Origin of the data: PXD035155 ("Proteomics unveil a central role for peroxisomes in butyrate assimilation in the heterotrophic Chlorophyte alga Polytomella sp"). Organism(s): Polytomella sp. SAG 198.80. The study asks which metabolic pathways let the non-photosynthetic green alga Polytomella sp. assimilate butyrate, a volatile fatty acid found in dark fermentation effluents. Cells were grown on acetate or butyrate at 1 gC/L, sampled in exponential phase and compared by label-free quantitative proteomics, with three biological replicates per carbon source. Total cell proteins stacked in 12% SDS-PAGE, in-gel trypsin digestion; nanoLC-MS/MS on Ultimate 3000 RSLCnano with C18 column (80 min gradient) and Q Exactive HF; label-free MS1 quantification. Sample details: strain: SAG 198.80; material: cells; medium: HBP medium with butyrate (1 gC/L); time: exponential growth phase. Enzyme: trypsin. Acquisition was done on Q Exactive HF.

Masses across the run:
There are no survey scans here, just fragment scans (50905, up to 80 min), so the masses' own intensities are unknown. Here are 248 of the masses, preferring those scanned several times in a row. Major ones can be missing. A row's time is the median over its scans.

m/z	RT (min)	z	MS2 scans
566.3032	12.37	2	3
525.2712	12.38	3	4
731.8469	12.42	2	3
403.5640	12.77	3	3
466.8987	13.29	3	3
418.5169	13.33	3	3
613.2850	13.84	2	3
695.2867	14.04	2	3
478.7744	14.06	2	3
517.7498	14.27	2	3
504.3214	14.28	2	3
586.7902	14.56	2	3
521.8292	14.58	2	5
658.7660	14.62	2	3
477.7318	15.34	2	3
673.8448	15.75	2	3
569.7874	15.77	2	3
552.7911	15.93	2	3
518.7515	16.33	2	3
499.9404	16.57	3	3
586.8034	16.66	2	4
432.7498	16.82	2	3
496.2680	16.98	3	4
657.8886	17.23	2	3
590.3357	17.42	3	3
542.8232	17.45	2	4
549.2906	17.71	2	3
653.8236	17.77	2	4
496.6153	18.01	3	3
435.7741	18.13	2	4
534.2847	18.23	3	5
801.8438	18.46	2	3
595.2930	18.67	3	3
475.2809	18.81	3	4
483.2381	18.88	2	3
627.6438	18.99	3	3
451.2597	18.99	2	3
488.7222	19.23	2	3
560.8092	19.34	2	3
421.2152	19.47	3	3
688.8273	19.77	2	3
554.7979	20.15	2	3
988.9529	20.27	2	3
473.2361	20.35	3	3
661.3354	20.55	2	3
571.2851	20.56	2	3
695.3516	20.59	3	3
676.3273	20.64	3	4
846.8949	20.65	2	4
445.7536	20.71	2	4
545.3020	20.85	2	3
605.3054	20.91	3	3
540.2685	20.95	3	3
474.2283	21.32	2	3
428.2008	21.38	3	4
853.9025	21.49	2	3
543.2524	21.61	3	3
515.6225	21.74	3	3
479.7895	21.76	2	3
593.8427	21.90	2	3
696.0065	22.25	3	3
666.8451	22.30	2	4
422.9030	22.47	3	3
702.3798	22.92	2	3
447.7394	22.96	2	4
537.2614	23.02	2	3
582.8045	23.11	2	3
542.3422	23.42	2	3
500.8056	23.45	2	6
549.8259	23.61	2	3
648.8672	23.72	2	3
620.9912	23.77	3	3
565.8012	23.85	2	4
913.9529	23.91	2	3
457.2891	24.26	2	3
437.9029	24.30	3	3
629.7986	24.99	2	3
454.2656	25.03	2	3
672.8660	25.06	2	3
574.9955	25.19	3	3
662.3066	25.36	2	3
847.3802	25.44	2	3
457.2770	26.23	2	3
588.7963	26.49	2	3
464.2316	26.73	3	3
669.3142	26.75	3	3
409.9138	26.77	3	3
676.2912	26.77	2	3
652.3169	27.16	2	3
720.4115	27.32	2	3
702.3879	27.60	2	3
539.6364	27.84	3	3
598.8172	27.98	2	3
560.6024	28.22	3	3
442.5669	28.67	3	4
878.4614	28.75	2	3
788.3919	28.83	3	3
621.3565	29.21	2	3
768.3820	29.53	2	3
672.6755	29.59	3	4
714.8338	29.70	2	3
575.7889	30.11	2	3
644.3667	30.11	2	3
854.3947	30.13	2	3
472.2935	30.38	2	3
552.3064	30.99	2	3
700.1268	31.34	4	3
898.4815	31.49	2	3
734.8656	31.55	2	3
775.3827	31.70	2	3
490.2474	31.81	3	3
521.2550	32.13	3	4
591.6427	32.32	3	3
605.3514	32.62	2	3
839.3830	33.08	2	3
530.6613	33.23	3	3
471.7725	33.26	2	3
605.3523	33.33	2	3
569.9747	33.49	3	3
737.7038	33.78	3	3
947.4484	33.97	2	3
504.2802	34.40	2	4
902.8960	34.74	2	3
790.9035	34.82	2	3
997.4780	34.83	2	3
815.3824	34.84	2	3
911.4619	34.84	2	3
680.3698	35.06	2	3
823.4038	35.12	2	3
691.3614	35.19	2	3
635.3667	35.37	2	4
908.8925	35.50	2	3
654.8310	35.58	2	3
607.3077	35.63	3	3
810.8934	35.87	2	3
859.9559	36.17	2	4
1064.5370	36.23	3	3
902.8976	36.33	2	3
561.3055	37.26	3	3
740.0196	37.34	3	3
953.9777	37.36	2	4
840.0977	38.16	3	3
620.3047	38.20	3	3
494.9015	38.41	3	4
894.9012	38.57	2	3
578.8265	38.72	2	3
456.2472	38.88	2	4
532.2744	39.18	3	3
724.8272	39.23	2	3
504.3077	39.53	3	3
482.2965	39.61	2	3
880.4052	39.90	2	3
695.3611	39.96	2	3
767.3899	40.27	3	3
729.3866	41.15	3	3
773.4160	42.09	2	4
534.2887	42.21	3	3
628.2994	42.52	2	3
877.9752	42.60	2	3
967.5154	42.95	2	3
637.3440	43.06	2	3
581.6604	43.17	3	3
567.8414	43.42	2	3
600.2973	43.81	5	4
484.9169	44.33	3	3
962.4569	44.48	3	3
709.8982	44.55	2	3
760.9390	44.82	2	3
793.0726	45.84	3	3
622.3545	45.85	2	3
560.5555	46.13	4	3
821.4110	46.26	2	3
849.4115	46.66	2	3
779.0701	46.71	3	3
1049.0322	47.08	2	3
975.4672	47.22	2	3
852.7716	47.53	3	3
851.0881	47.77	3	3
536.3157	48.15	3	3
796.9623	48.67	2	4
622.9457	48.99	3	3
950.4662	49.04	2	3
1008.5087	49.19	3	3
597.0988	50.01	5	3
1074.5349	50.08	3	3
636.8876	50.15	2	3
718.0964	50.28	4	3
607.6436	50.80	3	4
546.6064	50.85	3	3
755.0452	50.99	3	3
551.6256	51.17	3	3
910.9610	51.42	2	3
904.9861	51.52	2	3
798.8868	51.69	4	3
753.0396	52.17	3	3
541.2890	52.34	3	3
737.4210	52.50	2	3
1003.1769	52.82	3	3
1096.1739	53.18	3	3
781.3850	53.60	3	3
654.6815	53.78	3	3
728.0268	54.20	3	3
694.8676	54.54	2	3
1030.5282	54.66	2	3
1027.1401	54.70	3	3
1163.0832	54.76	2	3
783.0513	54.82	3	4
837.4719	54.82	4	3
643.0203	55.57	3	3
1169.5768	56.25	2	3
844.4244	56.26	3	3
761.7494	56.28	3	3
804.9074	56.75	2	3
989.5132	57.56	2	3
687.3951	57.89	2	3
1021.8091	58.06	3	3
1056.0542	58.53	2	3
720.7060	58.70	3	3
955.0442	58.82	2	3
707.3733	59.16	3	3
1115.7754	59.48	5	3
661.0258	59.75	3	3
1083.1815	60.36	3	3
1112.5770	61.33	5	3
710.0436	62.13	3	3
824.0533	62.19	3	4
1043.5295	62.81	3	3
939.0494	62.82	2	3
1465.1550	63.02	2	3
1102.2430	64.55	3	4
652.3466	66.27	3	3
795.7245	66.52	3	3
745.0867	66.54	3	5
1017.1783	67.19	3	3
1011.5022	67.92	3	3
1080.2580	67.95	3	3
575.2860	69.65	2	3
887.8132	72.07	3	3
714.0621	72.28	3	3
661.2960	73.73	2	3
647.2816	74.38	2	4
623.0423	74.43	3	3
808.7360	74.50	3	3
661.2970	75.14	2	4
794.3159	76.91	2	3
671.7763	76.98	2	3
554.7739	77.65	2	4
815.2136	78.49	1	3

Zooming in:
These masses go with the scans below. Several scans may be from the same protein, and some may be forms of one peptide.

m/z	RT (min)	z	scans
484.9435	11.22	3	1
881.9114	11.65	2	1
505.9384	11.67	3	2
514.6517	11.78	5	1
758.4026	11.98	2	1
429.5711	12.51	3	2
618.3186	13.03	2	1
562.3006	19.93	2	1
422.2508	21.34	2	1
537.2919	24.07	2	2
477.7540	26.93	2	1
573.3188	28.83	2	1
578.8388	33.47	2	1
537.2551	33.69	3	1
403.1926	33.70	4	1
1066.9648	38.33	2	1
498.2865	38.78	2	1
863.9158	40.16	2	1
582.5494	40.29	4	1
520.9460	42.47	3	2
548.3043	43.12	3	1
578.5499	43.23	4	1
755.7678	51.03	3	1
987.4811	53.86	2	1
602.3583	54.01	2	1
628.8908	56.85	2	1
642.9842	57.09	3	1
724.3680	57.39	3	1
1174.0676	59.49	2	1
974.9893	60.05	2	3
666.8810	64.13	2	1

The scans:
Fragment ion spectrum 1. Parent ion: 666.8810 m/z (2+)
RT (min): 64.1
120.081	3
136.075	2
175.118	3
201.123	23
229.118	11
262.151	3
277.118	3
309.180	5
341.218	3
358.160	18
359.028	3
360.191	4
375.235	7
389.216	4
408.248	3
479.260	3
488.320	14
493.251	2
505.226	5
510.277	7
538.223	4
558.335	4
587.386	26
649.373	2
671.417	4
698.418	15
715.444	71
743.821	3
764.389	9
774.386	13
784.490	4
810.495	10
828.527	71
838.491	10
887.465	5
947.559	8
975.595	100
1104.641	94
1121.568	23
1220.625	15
Fragment matches: 175.118 = y1 +R; 262.151 = y2 +S; 375.235 = y3 +L; 488.320 = y4 +L; 587.386 = y5 +V; 715.444 = y6 +Q; 828.527 = y7 +L; 975.595 = y8 +F; 1104.641 = y9 +E; 229.118 = b2 +DI; 358.160 = b3 +E; 505.226 = b4 +F; 698.418 = y6-NH3; 201.123 = a2; 277.118 = int EF; 341.218 = int LQV; 389.216 = int FLQ; 120.081 = immonium F
Best candidate: DIEFLQVLLSR
ID confidence: very strong
Source protein: Uncharacterized protein (PPAR00522_LOCUS12824, A0A7S0V0L4, Polytomella parva)

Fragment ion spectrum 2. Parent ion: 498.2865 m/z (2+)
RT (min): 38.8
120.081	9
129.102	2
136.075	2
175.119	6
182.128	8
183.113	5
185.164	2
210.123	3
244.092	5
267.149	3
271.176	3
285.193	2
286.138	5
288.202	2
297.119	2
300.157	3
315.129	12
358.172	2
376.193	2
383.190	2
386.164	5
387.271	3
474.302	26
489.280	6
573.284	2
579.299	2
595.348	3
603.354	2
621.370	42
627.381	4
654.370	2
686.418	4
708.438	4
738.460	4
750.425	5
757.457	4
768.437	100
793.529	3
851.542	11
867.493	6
Fragment matches: 175.119 = y1 +R; 288.202 = y2 +L; 387.271 = y3 +V; 474.302 = y4 +S; 621.370 = y5 +F; 768.437 = y6 +F; 271.176 = y2-NH3; 603.354 = y5-H2O; 750.425 = y6-H2O; 210.123 = b2-H2O; 358.172 = b3-NH3; 489.280 = prec-H2O^2+; 120.081 = immonium F
Best candidate: QVFFSVLR
ID confidence: very strong
Source protein: Phosphoenolpyruvate carboxylase (PPAR00522_LOCUS3346, A0A7S0Y925, Polytomella parva)

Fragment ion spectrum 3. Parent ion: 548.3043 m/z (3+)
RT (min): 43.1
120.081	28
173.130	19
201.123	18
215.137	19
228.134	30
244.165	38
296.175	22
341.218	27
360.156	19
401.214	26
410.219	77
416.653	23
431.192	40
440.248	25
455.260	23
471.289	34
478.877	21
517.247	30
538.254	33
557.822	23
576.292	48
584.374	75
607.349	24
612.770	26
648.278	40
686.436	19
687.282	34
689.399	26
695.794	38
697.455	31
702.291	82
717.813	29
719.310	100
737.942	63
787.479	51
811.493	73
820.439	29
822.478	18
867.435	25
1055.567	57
Fragment matches: 244.165 = y2 +PK; 471.289 = y4 +NL; 584.374 = y5 +I; 697.455 = y6 +I; 811.493 = y7 +N; 648.278 = b5; 719.310 = b6 +A; 360.156 = b6^2+; 702.291 = b6-NH3; 341.218 = int INI; 431.192 = int PFDA; 455.260 = int NIIN; 120.081 = immonium F
Best candidate: KC[Carbamidomethyl]PFDAINIINLPK
ID confidence: very strong
Source protein: Uncharacterized protein (PPAR00522_LOCUS220, A0A7S0UMV4, Polytomella parva)

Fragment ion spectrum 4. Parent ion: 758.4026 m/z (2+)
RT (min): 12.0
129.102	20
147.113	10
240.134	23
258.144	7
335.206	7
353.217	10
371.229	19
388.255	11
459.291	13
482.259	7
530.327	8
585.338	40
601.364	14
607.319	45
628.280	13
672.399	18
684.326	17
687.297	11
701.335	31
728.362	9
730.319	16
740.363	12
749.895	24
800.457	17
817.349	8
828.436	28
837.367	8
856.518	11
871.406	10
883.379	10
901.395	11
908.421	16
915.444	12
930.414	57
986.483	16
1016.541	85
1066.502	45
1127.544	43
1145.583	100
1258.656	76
Fragment matches: 147.113 = y1 +K; 388.255 = y4 +AAV; 459.291 = y5 +A; 530.327 = y6 +A; 601.364 = y7 +A; 672.399 = y8 +A; 800.457 = y9 +Q; 1016.541 = y11 +SE; 1145.583 = y12 +E; 1258.656 = y13 +L; 258.144 = b2 +EK; 371.229 = b3 +L; 915.444 = b8; 986.483 = b9 +A; 129.102 = y1-H2O; 240.134 = b2-H2O; 353.217 = b3-H2O; 482.259 = b4-H2O; 749.895 = prec-NH3^2+
Best candidate: EKLESEQAAAAAAVK
ID confidence: very strong
Source protein: Uncharacterized protein (PPAR00522_LOCUS12824, A0A7S0V0L4, Polytomella parva)

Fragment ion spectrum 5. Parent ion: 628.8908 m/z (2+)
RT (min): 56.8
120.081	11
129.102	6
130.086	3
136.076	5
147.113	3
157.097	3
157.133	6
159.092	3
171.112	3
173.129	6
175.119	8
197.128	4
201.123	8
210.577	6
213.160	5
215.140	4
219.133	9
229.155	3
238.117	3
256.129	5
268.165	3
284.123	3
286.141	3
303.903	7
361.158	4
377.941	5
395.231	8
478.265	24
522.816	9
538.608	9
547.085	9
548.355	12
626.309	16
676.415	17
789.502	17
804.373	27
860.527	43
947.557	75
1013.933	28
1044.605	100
Fragment matches: 175.119 = y1 +R; 548.355 = y4 +IFL; 676.415 = y5 +Q; 789.502 = y6 +L; 860.527 = y7 +A; 947.557 = y8 +S; 1044.605 = y9 +P; 522.816 = y9^2+; 213.160 = b2 +VL; 238.117 = int PSA-H2O; 256.129 = int PSA; 120.081 = immonium F
Best candidate: VLPSALQIFLR
ID confidence: very strong
Source protein: Uncharacterized protein (PPAR00522_LOCUS21468, A0A7S0YQI0, Polytomella parva)

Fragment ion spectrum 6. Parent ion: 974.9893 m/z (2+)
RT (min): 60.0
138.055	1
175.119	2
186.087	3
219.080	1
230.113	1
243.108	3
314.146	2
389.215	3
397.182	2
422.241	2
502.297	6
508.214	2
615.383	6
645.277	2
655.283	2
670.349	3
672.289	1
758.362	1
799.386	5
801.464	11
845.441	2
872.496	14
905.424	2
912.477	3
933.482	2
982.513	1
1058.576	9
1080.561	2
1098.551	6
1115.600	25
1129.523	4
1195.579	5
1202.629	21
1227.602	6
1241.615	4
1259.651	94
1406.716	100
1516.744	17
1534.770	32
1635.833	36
Fragment matches: 175.119 = y1 +R; 389.215 = y3 +VD; 502.297 = y4 +L; 615.383 = y5 +L; 801.464 = y6 +W; 872.496 = y7 +A; 1058.576 = y8 +W; 1115.600 = y9 +G; 1202.629 = y10 +S; 1259.651 = y11 +G; 1406.716 = y12 +F; 1534.770 = y13 +Q; 1635.833 = y14 +T; 186.087 = b2 +NA; 243.108 = b3 +G; 314.146 = b4 +A; 397.182 = b5-H2O; 230.113 = int TQ
Best candidate: NAGATQFGSGWAWLLVDR
ID confidence: very strong
Source protein: Superoxide dismutase (PPAR00522_LOCUS9957, A0A7S0YJF9, Polytomella parva)

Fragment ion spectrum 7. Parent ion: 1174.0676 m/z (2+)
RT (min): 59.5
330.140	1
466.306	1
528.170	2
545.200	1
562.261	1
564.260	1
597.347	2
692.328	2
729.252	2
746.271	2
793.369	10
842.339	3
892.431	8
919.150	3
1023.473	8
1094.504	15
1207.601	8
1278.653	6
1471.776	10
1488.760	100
Fragment matches: 564.260 = y6; 692.328 = y7 +Q; 793.369 = y8 +T; 892.431 = y9 +V; 1023.473 = y10 +M; 1094.504 = y11 +A; 1207.601 = y12 +L; 1278.653 = y13 +A; 1488.760 = y15 +PI; 330.140 = b3 +SNQ; 746.271 = b6 +WDD; 729.252 = b6-NH3; 842.339 = b7-NH3; 545.200 = int QWDD
Best candidate: SNQWDDIPIALAMVTQESGGSK
ID confidence: very strong
Source protein: Uncharacterized protein (PPAR00522_LOCUS19338, A0A7S0VFH5, Polytomella parva)

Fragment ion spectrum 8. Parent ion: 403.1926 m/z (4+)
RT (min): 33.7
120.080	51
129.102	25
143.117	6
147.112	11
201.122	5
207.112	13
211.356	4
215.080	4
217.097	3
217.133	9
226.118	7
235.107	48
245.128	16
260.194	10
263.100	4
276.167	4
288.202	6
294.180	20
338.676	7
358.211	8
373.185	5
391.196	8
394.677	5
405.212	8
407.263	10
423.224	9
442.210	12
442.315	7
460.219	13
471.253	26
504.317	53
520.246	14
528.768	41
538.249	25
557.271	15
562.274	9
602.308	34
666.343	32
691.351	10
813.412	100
Fragment matches: 147.112 = y1 +K; 294.180 = y2 +F; 423.224 = y3 +E; 538.249 = y4 +D; 666.343 = y5 +K; 813.412 = y6 +F; 471.253 = y7^2+ +K; 528.768 = y8^2+ +D; 602.308 = y9^2+ +F; 263.100 = b2 +DF; 129.102 = y1-H2O; 405.212 = y3-H2O; 235.107 = a2; 391.196 = int FDK; 120.080 = immonium F
Best candidate: DFGSFDKFKDEFK
ID confidence: very strong
Source protein: Superoxide dismutase (PPAR00522_LOCUS9957, A0A7S0YJF9, Polytomella parva)

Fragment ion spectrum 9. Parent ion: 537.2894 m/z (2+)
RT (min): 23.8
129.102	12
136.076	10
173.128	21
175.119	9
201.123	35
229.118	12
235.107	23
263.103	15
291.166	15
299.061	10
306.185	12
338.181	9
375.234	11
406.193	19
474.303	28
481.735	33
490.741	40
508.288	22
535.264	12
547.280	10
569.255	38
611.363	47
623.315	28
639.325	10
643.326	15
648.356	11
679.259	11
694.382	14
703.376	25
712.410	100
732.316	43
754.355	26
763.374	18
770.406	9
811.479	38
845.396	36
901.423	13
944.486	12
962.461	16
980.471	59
Fragment matches: 175.119 = y1 +R; 375.234 = y3 +LS; 474.303 = y4 +V; 611.363 = y5 +H; 306.185 = y5^2+; 712.410 = y6 +T; 811.479 = y7 +V; 263.103 = b2 +DF; 235.107 = a2; 338.181 = int VTH
Best candidate: DFVTHVLSR
ID confidence: very strong
Source protein: Uncharacterized protein (PPAR00522_LOCUS12824, A0A7S0V0L4, Polytomella parva)

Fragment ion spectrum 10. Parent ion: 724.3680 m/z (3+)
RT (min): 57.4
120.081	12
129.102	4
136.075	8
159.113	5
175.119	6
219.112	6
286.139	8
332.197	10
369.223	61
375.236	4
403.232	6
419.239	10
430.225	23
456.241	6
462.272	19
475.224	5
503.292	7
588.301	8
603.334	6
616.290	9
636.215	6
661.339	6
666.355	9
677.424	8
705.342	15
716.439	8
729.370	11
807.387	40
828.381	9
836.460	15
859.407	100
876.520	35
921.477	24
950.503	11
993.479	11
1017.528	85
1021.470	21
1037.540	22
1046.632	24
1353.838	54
Fragment matches: 175.119 = y1 +R; 375.236 = y3 +IS; 503.292 = y4 +Q; 666.355 = y5 +Y; 836.460 = y7 +LG; 950.503 = y8 +N; 1037.540 = y9 +S; 1017.528 = y17^2+; 616.290 = b5; 729.370 = b6 +I; 1021.470 = b8 +EY; 993.479 = a8; 120.081 = immonium F; 136.075 = immonium Y
Best candidate: HPFAYIEYLSNLGYQISR
ID confidence: very strong
Source protein: Uncharacterized protein (PPAR00522_LOCUS21329, A0A7S0VPK2, Polytomella parva)

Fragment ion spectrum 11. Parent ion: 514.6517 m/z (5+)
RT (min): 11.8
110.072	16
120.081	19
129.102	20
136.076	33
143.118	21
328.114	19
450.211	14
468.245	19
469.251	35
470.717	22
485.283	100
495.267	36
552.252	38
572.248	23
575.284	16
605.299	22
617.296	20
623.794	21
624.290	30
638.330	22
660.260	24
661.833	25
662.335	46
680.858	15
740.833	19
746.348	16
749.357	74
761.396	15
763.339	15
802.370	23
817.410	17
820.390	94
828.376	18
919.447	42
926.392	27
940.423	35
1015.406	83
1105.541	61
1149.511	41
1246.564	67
Fragment matches: 468.245 = y4; 605.299 = y5 +H; 662.335 = y6 +G; 749.357 = y7 +S; 820.390 = y8 +A; 919.447 = y9 +V; 1149.511 = y11 +DD; 1246.564 = y12 +P; 623.794 = y12^2+; 129.102 = y1-H2O; 802.370 = y8-H2O; 143.118 = a2; 328.114 = int PDD; 110.072 = immonium H; 136.076 = immonium Y; 624.290 = y12^2+ iso1
Best candidate: AVYAGEHEKPLQPDDVASGHASYK
ID confidence: strong
Source protein: beta-ketoacyl-[acyl-carrier-protein] synthase III (PPAR00522_LOCUS7390, A0A7S0USX3, Polytomella parva)

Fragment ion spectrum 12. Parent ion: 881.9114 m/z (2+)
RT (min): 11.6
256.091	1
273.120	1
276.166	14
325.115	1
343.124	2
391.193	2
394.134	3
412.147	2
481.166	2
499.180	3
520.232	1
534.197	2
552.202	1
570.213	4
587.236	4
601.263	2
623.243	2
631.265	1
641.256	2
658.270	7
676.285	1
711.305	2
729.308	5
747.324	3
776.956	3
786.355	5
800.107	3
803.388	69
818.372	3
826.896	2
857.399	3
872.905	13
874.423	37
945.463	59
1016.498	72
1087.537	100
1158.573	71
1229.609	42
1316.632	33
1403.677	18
Fragment matches: 276.166 = y2 +TR; 391.193 = y3 +D; 520.232 = y4 +E; 803.388 = y7 +PSV; 874.423 = y8 +A; 945.463 = y9 +A; 1016.498 = y10 +A; 1087.537 = y11 +A; 1158.573 = y12 +A; 1229.609 = y13 +A; 1316.632 = y14 +S; 1403.677 = y15 +S; 273.120 = b3 +QGS; 676.285 = b8; 747.324 = b9 +A; 786.355 = y7-NH3; 857.399 = y8-NH3; 256.091 = b3-NH3; 343.124 = b4-NH3; 587.236 = b7-H2O; 729.308 = b9-H2O; 872.905 = prec-H2O^2+
Best candidate: QGSSSSAAAAAAPSVEDTR
ID confidence: very strong
Source protein: Uncharacterized protein (PPAR00522_LOCUS12824, A0A7S0V0L4, Polytomella parva)

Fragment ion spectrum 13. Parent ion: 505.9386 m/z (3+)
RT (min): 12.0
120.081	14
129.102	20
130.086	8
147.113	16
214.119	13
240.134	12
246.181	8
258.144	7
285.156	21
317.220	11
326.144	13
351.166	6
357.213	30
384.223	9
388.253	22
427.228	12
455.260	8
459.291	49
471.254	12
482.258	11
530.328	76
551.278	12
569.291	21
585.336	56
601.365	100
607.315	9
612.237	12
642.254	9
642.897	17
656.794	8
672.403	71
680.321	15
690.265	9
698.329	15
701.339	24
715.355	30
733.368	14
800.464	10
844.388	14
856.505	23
The same neutral mass as scan 4, in a different charge state and at about the same time. Shared peaks include that scan's b2, y1, y4, y5, y6, y7, y8 and y9.
Fragment matches: 147.113 = y1 +K; 246.181 = y2 +V; 317.220 = y3 +A; 388.253 = y4 +A; 459.291 = y5 +A; 530.328 = y6 +A; 601.365 = y7 +A; 672.403 = y8 +A; 800.464 = y9 +Q; 258.144 = b2 +EK; 129.102 = y1-H2O; 130.086 = y1-NH3; 240.134 = b2-H2O; 482.258 = b4-H2O; 569.291 = b5-H2O; 698.329 = b6-H2O; 214.119 = int AAA; 285.156 = int AAAA
Best candidate: EKLESEQAAAAAAVK
ID confidence: very strong
Source protein: Uncharacterized protein (PPAR00522_LOCUS12824, A0A7S0V0L4, Polytomella parva)

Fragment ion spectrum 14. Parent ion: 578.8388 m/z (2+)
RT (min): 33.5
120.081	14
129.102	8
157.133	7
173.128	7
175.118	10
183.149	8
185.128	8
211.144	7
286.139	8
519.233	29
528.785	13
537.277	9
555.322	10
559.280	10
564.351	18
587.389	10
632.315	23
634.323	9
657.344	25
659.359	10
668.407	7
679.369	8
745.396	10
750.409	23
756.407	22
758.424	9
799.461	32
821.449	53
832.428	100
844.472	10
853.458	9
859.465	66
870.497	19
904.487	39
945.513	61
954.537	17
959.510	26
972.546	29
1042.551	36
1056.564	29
Fragment matches: 175.118 = y1 +R; 519.233 = y4 +PSC[Carbamidomethyl]; 632.315 = y5 +I; 745.396 = y6 +I; 832.428 = y7 +S; 945.513 = y8 +L; 1042.551 = y9 +P; 211.144 = b2 +IP; 183.149 = a2
Best candidate: IPLSIIPSC[Carbamidomethyl]R via the M+1 peak
ID confidence: strong
Source protein: Uncharacterized protein (PPAR00522_LOCUS13289, A0A7S0YIE0, Polytomella parva)

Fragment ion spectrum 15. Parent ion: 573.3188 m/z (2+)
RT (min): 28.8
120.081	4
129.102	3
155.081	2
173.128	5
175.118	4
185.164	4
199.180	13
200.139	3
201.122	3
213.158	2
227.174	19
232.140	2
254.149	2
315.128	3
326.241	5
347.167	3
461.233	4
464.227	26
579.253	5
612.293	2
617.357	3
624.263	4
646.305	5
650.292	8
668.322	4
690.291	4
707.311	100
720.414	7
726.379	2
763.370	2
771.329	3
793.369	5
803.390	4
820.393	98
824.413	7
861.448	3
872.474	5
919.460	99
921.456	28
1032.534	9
Fragment matches: 175.118 = y1 +R; 464.227 = y4 +AMS; 579.253 = y5 +D; 650.292 = y6 +A; 707.311 = y7 +G; 820.393 = y8 +I; 919.460 = y9 +V; 227.174 = b2 +IL; 326.241 = b3 +V; 690.291 = y7-NH3; 199.180 = a2; 185.164 = int LV-CO; 213.158 = int LV; 315.128 = int GADA
Best candidate: ILVIGADAMSR
ID confidence: very strong
Source protein: beta-ketoacyl-[acyl-carrier-protein] synthase III (PPAR00522_LOCUS7390, A0A7S0USX3, Polytomella parva)

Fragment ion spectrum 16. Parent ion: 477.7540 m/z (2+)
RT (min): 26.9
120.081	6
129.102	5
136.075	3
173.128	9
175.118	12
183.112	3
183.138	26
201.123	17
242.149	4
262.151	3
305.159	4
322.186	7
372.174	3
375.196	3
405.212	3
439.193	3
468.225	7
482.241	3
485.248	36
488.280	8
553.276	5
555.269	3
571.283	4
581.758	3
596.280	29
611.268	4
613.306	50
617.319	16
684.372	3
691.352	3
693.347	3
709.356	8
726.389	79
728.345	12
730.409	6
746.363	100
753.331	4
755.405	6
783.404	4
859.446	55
Fragment matches: 175.118 = y1 +R; 322.186 = y2 +F; 485.248 = y3 +Y; 613.306 = y4 +Q; 726.389 = y5 +L; 305.159 = y2-NH3; 468.225 = y3-NH3; 596.280 = y4-NH3; 201.123 = a2; 242.149 = int LQ; 405.212 = int LQY; 439.193 = int QYF; 120.081 = immonium F; 136.075 = immonium Y
Best candidate: EVLQYFR
ID confidence: very strong
Source protein: Uncharacterized protein (PPAR00522_LOCUS220, A0A7S0UMV4, Polytomella parva)

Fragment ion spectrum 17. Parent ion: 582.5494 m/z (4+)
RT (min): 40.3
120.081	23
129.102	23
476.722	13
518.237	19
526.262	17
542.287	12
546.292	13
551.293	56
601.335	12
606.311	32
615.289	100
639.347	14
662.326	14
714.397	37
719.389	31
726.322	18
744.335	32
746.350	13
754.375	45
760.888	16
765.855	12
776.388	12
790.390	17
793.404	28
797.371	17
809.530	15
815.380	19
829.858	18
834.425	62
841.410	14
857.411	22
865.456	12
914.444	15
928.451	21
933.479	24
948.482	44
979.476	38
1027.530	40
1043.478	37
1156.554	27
Fragment matches: 518.237 = y4; 615.289 = y5 +P; 744.335 = y6 +E; 857.411 = y7 +L; 928.451 = y8 +A; 1043.478 = y9 +D; 1156.554 = y10 +L; 841.410 = y15^2+; 129.102 = y1-H2O; 551.293 = y5-CH4SO; 726.322 = y6-H2O; 979.476 = y9-CH4SO; 776.388 = prec^3+; 526.262 = int PPPYA; 639.347 = int PPPYAL; 120.081 = immonium F
Best candidate: AAFDLKPPPYALDALEPHM[Oxidation]SK
ID confidence: strong
Source protein: Superoxide dismutase (PPAR00522_LOCUS9957, A0A7S0YJF9, Polytomella parva)

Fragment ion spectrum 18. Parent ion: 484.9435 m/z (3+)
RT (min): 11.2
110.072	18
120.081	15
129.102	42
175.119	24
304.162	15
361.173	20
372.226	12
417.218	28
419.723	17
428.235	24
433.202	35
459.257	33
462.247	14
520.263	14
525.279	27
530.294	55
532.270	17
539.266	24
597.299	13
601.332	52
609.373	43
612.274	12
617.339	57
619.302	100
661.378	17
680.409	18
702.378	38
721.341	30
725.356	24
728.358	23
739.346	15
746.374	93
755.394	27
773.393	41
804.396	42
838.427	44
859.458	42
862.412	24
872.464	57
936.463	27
Fragment matches: 372.226 = y4; 459.257 = y5 +S; 530.294 = y6 +A; 601.332 = y7 +A; 702.378 = y8 +T; 609.373 = b7; 680.409 = b8 +A; 129.102 = y1-H2O
Best candidate: GIKPAAAAATAASGPAK
ID confidence: strong
Source protein: Uncharacterized protein (PPAR00522_LOCUS220, A0A7S0UMV4, Polytomella parva)

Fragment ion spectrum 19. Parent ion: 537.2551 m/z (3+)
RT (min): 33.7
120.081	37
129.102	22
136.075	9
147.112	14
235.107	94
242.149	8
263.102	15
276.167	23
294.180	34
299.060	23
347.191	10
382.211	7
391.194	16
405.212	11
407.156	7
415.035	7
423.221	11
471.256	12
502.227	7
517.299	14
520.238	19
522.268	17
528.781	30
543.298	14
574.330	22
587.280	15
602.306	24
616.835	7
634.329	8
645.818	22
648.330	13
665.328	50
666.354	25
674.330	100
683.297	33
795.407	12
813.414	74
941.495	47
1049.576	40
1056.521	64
The same neutral mass as scan 8, in a different charge state and at about the same time. Shared peaks include that scan's y1, y2, y3, y5, y6, y7^2+, y8^2+ and y9^2+.
Fragment matches: 147.112 = y1 +K; 294.180 = y2 +F; 423.221 = y3 +E; 666.354 = y5 +KD; 813.414 = y6 +F; 941.495 = y7 +K; 471.256 = y7^2+; 1056.521 = y8 +D; 528.781 = y8^2+; 602.306 = y9^2+ +F; 645.818 = y10^2+ +S; 674.330 = y11^2+ +G; 263.102 = b2 +DF; 407.156 = b4 +GS; 129.102 = y1-H2O; 405.212 = y3-H2O; 520.238 = y4-H2O; 648.330 = y5-H2O; 795.407 = y6-H2O; 665.328 = y11-H2O^2+; 235.107 = a2; 391.194 = int FDK; 120.081 = immonium F
Best candidate: DFGSFDKFKDEFK
ID confidence: very strong
Source protein: Superoxide dismutase (PPAR00522_LOCUS9957, A0A7S0YJF9, Polytomella parva)

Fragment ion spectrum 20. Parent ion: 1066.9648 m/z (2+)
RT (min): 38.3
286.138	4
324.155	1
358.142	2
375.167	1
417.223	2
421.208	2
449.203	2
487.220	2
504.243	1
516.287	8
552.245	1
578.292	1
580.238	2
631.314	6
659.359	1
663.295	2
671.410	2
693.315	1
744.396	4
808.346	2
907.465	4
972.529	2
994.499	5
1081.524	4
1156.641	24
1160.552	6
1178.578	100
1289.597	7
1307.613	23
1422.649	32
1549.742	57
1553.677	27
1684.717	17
Fragment matches: 417.223 = y3 +NQR; 516.287 = y4 +V; 631.314 = y5 +D; 744.396 = y6 +L; 907.465 = y7 +Y; 994.499 = y8 +S; 1081.524 = y9 +S; 1178.578 = y10 +P; 1307.613 = y11 +E; 1422.649 = y12 +D; 1553.677 = y13 +M; 1684.717 = y14 +M; 286.138 = b3 +ADV; 449.203 = b4 +Y; 580.238 = b5 +M; 1160.552 = y10-H2O; 1289.597 = y11-H2O; 421.208 = a4; 552.245 = a5; 663.295 = int PSSYLD
Best candidate: ADVYMMDEPSSYLDVNQR
ID confidence: very strong
Source protein: Uncharacterized protein (PPAR00522_LOCUS220, A0A7S0UMV4, Polytomella parva)

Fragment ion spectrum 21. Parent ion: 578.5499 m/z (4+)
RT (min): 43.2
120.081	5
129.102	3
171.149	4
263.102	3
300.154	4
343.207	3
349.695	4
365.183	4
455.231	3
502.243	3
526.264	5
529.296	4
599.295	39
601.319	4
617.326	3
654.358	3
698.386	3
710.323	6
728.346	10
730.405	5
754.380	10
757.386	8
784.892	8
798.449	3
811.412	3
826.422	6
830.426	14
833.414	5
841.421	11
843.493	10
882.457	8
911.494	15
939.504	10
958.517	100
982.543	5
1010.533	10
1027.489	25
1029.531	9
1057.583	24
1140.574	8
Against scan 17, the neutral mass is about 16.00 Da lighter. Shifted by that mass: that scan's y4 to 502.243, y5 to 599.295, y6 to 728.346, y7 to 841.421, y9 to 1027.489.
Fragment matches: 365.183 = y3 +MSK; 502.243 = y4 +H; 599.295 = y5 +P; 300.154 = y5^2+; 728.346 = y6 +E; 841.421 = y7 +L; 1027.489 = y9 +DA; 1140.574 = y10 +L; 784.892 = y14^2+; 833.414 = y15^2+ +P; 129.102 = y1-H2O; 710.323 = y6-H2O; 455.231 = int PPPY; 526.264 = int PPPYA; 120.081 = immonium F
Best candidate: AAFDLKPPPYALDALEPHMSK
ID confidence: strong
Source protein: Superoxide dismutase (PPAR00522_LOCUS9957, A0A7S0YJF9, Polytomella parva)

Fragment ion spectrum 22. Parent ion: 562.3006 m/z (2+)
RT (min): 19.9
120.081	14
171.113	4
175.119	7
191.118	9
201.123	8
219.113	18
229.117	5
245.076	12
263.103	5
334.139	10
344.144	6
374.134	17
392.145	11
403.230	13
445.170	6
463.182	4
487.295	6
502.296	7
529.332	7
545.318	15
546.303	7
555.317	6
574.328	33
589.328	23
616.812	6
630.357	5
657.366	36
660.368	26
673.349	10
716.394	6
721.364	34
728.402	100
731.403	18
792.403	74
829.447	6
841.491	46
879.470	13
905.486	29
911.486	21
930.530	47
Fragment matches: 175.119 = y1 +R; 487.295 = y4 +AIQ; 574.328 = y5 +S; 721.364 = y6 +M[Oxidation]; 792.403 = y7 +A; 905.486 = y8 +I; 219.113 = b2 +FA; 403.230 = b4 +IA; 657.366 = y6-CH4SO; 728.402 = y7-CH4SO; 841.491 = y8-CH4SO; 191.118 = a2; 120.081 = immonium F
Best candidate: FAIAM[Oxidation]SAIQR
ID confidence: very strong
Source protein: Uncharacterized protein (PPAR00522_LOCUS220, A0A7S0UMV4, Polytomella parva)

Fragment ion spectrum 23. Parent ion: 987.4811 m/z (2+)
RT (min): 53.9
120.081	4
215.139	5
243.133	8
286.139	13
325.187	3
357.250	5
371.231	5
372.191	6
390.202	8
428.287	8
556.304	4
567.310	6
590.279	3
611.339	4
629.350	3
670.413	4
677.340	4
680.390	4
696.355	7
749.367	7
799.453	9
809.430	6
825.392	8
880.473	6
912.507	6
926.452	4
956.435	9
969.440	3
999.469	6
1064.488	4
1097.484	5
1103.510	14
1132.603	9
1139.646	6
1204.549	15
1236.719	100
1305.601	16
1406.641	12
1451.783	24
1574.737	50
Fragment matches: 696.355 = y6; 825.392 = y7 +E; 956.435 = y8 +M; 1103.510 = y9 +F; 1204.549 = y10 +T; 1305.601 = y11 +T; 1406.641 = y12 +T; 1574.737 = y14 +PA; 286.139 = b3 +LGD; 567.310 = b6 +IPA; 120.081 = immonium F
Best candidate: LGDIPATTTFMESFVSEK via the M+1 peak
ID confidence: very strong
Source protein: Uncharacterized protein (PPAR00522_LOCUS12824, A0A7S0V0L4, Polytomella parva)

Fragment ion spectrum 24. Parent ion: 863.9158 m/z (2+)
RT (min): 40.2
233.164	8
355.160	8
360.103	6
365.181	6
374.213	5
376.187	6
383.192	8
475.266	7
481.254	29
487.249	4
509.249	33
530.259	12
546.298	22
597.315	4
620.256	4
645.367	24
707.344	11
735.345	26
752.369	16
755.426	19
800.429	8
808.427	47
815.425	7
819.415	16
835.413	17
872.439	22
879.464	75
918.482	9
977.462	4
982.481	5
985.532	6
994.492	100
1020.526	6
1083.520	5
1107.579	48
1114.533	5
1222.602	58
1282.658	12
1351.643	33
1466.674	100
Fragment matches: 374.213 = y3 +AQR; 475.266 = y4 +T; 546.298 = y5 +A; 645.367 = y6 +V; 808.427 = y7 +Y; 879.464 = y8 +A; 994.492 = y9 +D; 1107.579 = y10 +L; 1222.602 = y11 +D; 1351.643 = y12 +E; 1466.674 = y13 +D; 376.187 = b3 +LFD; 620.256 = b5 +ED; 977.462 = y9-NH3; 233.164 = a2; 360.103 = int DED
Best candidate: LFDEDLDAYVATAQR
ID confidence: very strong
Source protein: Uncharacterized protein (PPAR00522_LOCUS12824, A0A7S0V0L4, Polytomella parva)

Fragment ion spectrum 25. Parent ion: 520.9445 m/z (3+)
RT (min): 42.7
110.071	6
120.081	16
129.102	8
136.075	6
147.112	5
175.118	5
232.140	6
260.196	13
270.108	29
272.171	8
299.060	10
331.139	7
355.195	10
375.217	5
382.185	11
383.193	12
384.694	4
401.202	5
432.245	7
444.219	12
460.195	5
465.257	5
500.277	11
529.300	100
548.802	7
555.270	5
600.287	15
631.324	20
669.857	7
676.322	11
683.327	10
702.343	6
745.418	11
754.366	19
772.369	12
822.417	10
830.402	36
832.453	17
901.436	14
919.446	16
Fragment matches: 147.112 = y1 +K; 260.196 = y2 +L; 432.245 = y4 +GD; 529.300 = y5 +P; 676.322 = b5; 919.446 = b8 +ATA; 129.102 = y1-H2O; 830.402 = b7-H2O; 901.436 = b8-H2O; 270.108 = int PGD; 382.185 = int PFH; 383.193 = int IPGD; 110.071 = immonium H; 120.081 = immonium F
Best candidate: FPFHFATAIPGDLK
ID confidence: very strong
Source protein: Small ribosomal subunit protein uS10 domain-containing protein (PPAR00522_LOCUS13514, A0A7S0V288, Polytomella parva)

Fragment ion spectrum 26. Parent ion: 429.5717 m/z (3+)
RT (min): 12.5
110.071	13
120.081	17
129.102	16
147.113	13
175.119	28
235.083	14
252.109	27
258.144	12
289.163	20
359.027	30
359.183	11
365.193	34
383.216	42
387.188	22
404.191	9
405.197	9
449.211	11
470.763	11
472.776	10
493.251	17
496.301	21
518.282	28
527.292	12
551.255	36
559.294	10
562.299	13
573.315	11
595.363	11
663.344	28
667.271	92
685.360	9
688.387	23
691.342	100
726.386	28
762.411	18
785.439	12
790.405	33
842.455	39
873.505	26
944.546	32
Fragment matches: 147.113 = y1 +K; 688.387 = y6; 873.505 = y8 +GK; 944.546 = y9 +A; 472.776 = y9^2+; 129.102 = y1-H2O
Best candidate: AAAEAGKEADLLK
ID confidence: strong
Source protein: Small ribosomal subunit protein uS10 domain-containing protein (PPAR00522_LOCUS13514, A0A7S0V288, Polytomella parva)

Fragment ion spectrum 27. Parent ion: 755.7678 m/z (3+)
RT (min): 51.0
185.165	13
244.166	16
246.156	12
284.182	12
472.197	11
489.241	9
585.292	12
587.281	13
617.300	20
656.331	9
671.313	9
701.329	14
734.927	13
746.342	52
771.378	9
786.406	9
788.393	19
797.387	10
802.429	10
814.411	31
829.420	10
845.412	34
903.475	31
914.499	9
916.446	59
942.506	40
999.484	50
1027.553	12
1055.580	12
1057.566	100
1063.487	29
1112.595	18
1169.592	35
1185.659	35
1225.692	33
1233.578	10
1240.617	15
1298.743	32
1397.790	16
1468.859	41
Fragment matches: 244.166 = y2 +PK; 1057.566 = y9; 1185.659 = y10 +K; 1298.743 = y11 +I; 1468.859 = y13 +AV; 734.927 = y13^2+; 942.506 = y8-H2O; 185.165 = a2; 587.281 = int PQFVD
Best candidate: VLEDNLIAVIKPQFVDNIPK
ID confidence: strong
Source protein: Uncharacterized protein (PPAR00522_LOCUS220, A0A7S0UMV4, Polytomella parva)
Further peaks fit a co-eluting peptide: STLTDSLVAAAGIM[Oxidation]AVEQAGDAR [z=3] - 246.156 = y2; 489.241 = y5; 617.300 = y6; 746.342 = y7; 845.412 = y8; 916.446 = y9; 1063.487 = y10; 1233.578 = y12

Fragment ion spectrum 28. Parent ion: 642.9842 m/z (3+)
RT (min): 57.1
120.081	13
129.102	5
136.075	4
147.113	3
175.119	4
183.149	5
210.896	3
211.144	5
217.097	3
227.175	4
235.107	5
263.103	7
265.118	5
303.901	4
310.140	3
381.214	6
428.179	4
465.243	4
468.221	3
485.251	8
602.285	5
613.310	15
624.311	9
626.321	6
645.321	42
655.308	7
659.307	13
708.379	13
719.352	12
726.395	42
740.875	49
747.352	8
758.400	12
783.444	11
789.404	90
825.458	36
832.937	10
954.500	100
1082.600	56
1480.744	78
Relative to scan 16, the neutral mass is about 972.44 Da heavier. The peaks in common include that scan's y1, y3, y4 and y5.
Fragment matches: 175.119 = y1 +R; 485.251 = y3 +YF; 613.310 = y4 +Q; 726.395 = y5 +L; 825.458 = y6 +V; 954.500 = y7 +E; 1082.600 = y8 +K; 1480.744 = y11 +PDW; 740.875 = y11^2+; 789.404 = y12^2+ +P; 832.937 = y13^2+ +S; 263.103 = b2 +FD; 468.221 = y3-NH3; 626.321 = y9-NH3^2+; 235.107 = a2; 310.140 = int PPD; 624.311 = int PPDWK; 120.081 = immonium F; 136.075 = immonium Y
Best candidate: FDSPPDWKEVLQYFR
ID confidence: very strong
Source protein: Uncharacterized protein (PPAR00522_LOCUS220, A0A7S0UMV4, Polytomella parva)

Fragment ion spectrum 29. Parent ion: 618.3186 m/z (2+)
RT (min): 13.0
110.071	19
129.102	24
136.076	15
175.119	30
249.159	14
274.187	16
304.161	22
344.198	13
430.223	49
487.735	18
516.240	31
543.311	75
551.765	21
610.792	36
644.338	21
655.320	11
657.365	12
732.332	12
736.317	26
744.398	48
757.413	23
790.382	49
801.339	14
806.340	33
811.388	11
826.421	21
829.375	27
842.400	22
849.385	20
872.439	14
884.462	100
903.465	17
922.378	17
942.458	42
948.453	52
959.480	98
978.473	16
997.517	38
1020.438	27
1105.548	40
Fragment matches: 175.119 = y1 +R; 304.161 = y2 +E; 516.240 = y4 +PD; 644.338 = y5 +K; 757.413 = y6 +L; 872.439 = y7 +D; 959.480 = y8 +S; 942.458 = y8-NH3; 249.159 = a2; 136.076 = immonium Y
Best candidate: YLSDLKPDER
ID confidence: very strong
Source protein: Phosphoenolpyruvate carboxylase (PPAR00522_LOCUS3346, A0A7S0Y925, Polytomella parva)

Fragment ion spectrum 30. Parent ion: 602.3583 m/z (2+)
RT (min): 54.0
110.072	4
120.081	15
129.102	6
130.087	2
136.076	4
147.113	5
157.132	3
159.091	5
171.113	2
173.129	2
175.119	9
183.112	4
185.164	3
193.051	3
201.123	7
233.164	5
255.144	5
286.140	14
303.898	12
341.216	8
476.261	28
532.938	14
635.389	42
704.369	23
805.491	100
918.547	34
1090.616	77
Fragment matches: 175.119 = y1 +R; 635.389 = y5; 805.491 = y7 +GL; 1090.616 = y10 +GDL; 171.113 = b2 +IG; 286.140 = b3 +D; 173.129 = int VT-CO; 183.112 = int VT-H2O; 201.123 = int VT; 120.081 = immonium F
Best candidate: IGDLGLVTLFR
ID confidence: very strong
Source protein: non-specific serine/threonine protein kinase (PPAR00522_LOCUS9727, A0A7S0UZV9, Polytomella parva)

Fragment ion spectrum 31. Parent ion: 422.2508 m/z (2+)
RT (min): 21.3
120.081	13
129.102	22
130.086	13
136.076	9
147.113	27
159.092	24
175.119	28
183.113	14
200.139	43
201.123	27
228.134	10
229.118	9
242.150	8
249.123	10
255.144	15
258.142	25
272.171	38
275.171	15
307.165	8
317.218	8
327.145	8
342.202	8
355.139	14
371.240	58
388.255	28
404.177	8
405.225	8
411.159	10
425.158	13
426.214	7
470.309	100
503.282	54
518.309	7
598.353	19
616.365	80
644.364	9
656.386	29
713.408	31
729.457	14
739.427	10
Fragment matches: 147.113 = y1 +K; 275.171 = y2 +Q; 388.255 = y3 +I; 503.282 = y4 +D; 616.365 = y5 +L; 729.457 = y6 +L; 228.134 = b2 +NL; 129.102 = y1-H2O; 130.086 = y1-NH3; 258.142 = y2-NH3; 598.353 = y5-H2O; 200.139 = a2; 342.202 = int LLD
Best candidate: NLLDIQK
ID confidence: very strong
Source protein: Uncharacterized protein (PPAR00522_LOCUS220, A0A7S0UMV4, Polytomella parva)
Further peaks fit a co-eluting peptide: EGWVVPR [z=2] - 175.119 = y1; 272.171 = y2; 371.240 = y3; 470.309 = y4; 656.386 = y5; 713.408 = y6

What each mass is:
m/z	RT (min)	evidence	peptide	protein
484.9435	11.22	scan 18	GIKPAAAAATAASGPAK	Uncharacterized protein (A0A7S0UMV4)
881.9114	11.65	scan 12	QGSSSSAAAAAAPSVEDTR	Uncharacterized protein (A0A7S0V0L4)
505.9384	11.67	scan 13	EKLESEQAAAAAAVK	Uncharacterized protein (A0A7S0V0L4)
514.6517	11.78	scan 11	AVYAGEHEKPLQPDDVASGHASYK	beta-ketoacyl-[acyl-carrier-protein] synthase III (A0A7S0USX3)
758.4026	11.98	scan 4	EKLESEQAAAAAAVK	Uncharacterized protein (A0A7S0V0L4)
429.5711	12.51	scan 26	AAAEAGKEADLLK	Small ribosomal subunit protein uS10 domain-containing protein (A0A7S0V288)
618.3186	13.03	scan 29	YLSDLKPDER	Phosphoenolpyruvate carboxylase (A0A7S0Y925)
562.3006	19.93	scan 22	FAIAM[Oxidation]SAIQR	Uncharacterized protein (A0A7S0UMV4)
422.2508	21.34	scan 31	NLLDIQK	Uncharacterized protein (A0A7S0UMV4)
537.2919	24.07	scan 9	DFVTHVLSR	Uncharacterized protein (A0A7S0V0L4)
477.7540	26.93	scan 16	EVLQYFR	Uncharacterized protein (A0A7S0UMV4)
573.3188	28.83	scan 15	ILVIGADAMSR	beta-ketoacyl-[acyl-carrier-protein] synthase III (A0A7S0USX3)
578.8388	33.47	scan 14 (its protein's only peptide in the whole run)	IPLSIIPSC[Carbamidomethyl]R via the M+1 peak	Uncharacterized protein (A0A7S0YIE0) (rests on one peptide)
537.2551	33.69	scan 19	DFGSFDKFKDEFK	Superoxide dismutase (A0A7S0YJF9)
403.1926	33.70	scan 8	DFGSFDKFKDEFK	Superoxide dismutase (A0A7S0YJF9)
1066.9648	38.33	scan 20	ADVYMMDEPSSYLDVNQR	Uncharacterized protein (A0A7S0UMV4)
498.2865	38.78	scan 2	QVFFSVLR	Phosphoenolpyruvate carboxylase (A0A7S0Y925)
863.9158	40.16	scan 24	LFDEDLDAYVATAQR	Uncharacterized protein (A0A7S0V0L4)
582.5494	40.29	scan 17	AAFDLKPPPYALDALEPHM[Oxidation]SK	Superoxide dismutase (A0A7S0YJF9)
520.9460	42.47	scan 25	FPFHFATAIPGDLK	Small ribosomal subunit protein uS10 domain-containing protein (A0A7S0V288)
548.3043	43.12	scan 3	KC[Carbamidomethyl]PFDAINIINLPK	Uncharacterized protein (A0A7S0UMV4)
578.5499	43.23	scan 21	AAFDLKPPPYALDALEPHMSK	Superoxide dismutase (A0A7S0YJF9)
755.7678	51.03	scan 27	VLEDNLIAVIKPQFVDNIPK	Uncharacterized protein (A0A7S0UMV4)
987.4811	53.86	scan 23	LGDIPATTTFMESFVSEK via the M+1 peak	Uncharacterized protein (A0A7S0V0L4)
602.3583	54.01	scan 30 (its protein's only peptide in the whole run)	IGDLGLVTLFR	non-specific serine/threonine protein kinase (A0A7S0UZV9) (rests on one peptide)
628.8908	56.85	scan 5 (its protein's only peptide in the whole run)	VLPSALQIFLR	Uncharacterized protein (A0A7S0YQI0) (rests on one peptide)
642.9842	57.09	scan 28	FDSPPDWKEVLQYFR	Uncharacterized protein (A0A7S0UMV4)
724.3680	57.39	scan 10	HPFAYIEYLSNLGYQISR	Uncharacterized protein (A0A7S0VPK2)
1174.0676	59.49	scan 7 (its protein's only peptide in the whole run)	SNQWDDIPIALAMVTQESGGSK	Uncharacterized protein (A0A7S0VFH5) (rests on one peptide)
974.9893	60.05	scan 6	NAGATQFGSGWAWLLVDR	Superoxide dismutase (A0A7S0YJF9)
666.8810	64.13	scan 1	DIEFLQVLLSR	Uncharacterized protein (A0A7S0V0L4)

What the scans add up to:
- Scans 1, 4, 9, 12, 13, 23 and 24: 6 peptides of Uncharacterized protein (PPAR00522_LOCUS12824, A0A7S0V0L4, Polytomella parva). These scans cover residues 66-76, 98-115, 227-241, 289-307, 556-564 and 608-622 of its 673 residues.
- Scans 2 and 29: 2 peptides of Phosphoenolpyruvate carboxylase (PPAR00522_LOCUS3346, A0A7S0Y925, Polytomella parva). These scans cover residues 36-43 and 78-87 of its 368 residues.
- Scans 3, 16, 18, 20, 22, 27, 28 and 31: 8 peptides of Uncharacterized protein (PPAR00522_LOCUS220, A0A7S0UMV4, Polytomella parva). These scans cover residues 75-88, 145-159, 170-189, 241-268, 277-283 and 622-638 of its 638 residues.
- Scans 6, 8, 17, 19 and 21: 3 peptides of Superoxide dismutase (PPAR00522_LOCUS9957, A0A7S0YJF9, Polytomella parva). These scans cover residues 37-57 and 141-171 of its 238 residues.
- Scans 11 and 15: 2 peptides of beta-ketoacyl-[acyl-carrier-protein] synthase III (PPAR00522_LOCUS7390, A0A7S0USX3, Polytomella parva). These scans cover residues 185-195 and 262-285 of its 402 residues.
- Scans 25 and 26: 2 peptides of Small ribosomal subunit protein uS10 domain-containing protein (PPAR00522_LOCUS13514, A0A7S0V288, Polytomella parva). These scans cover residues 467-480 and 499-511 of its 558 residues.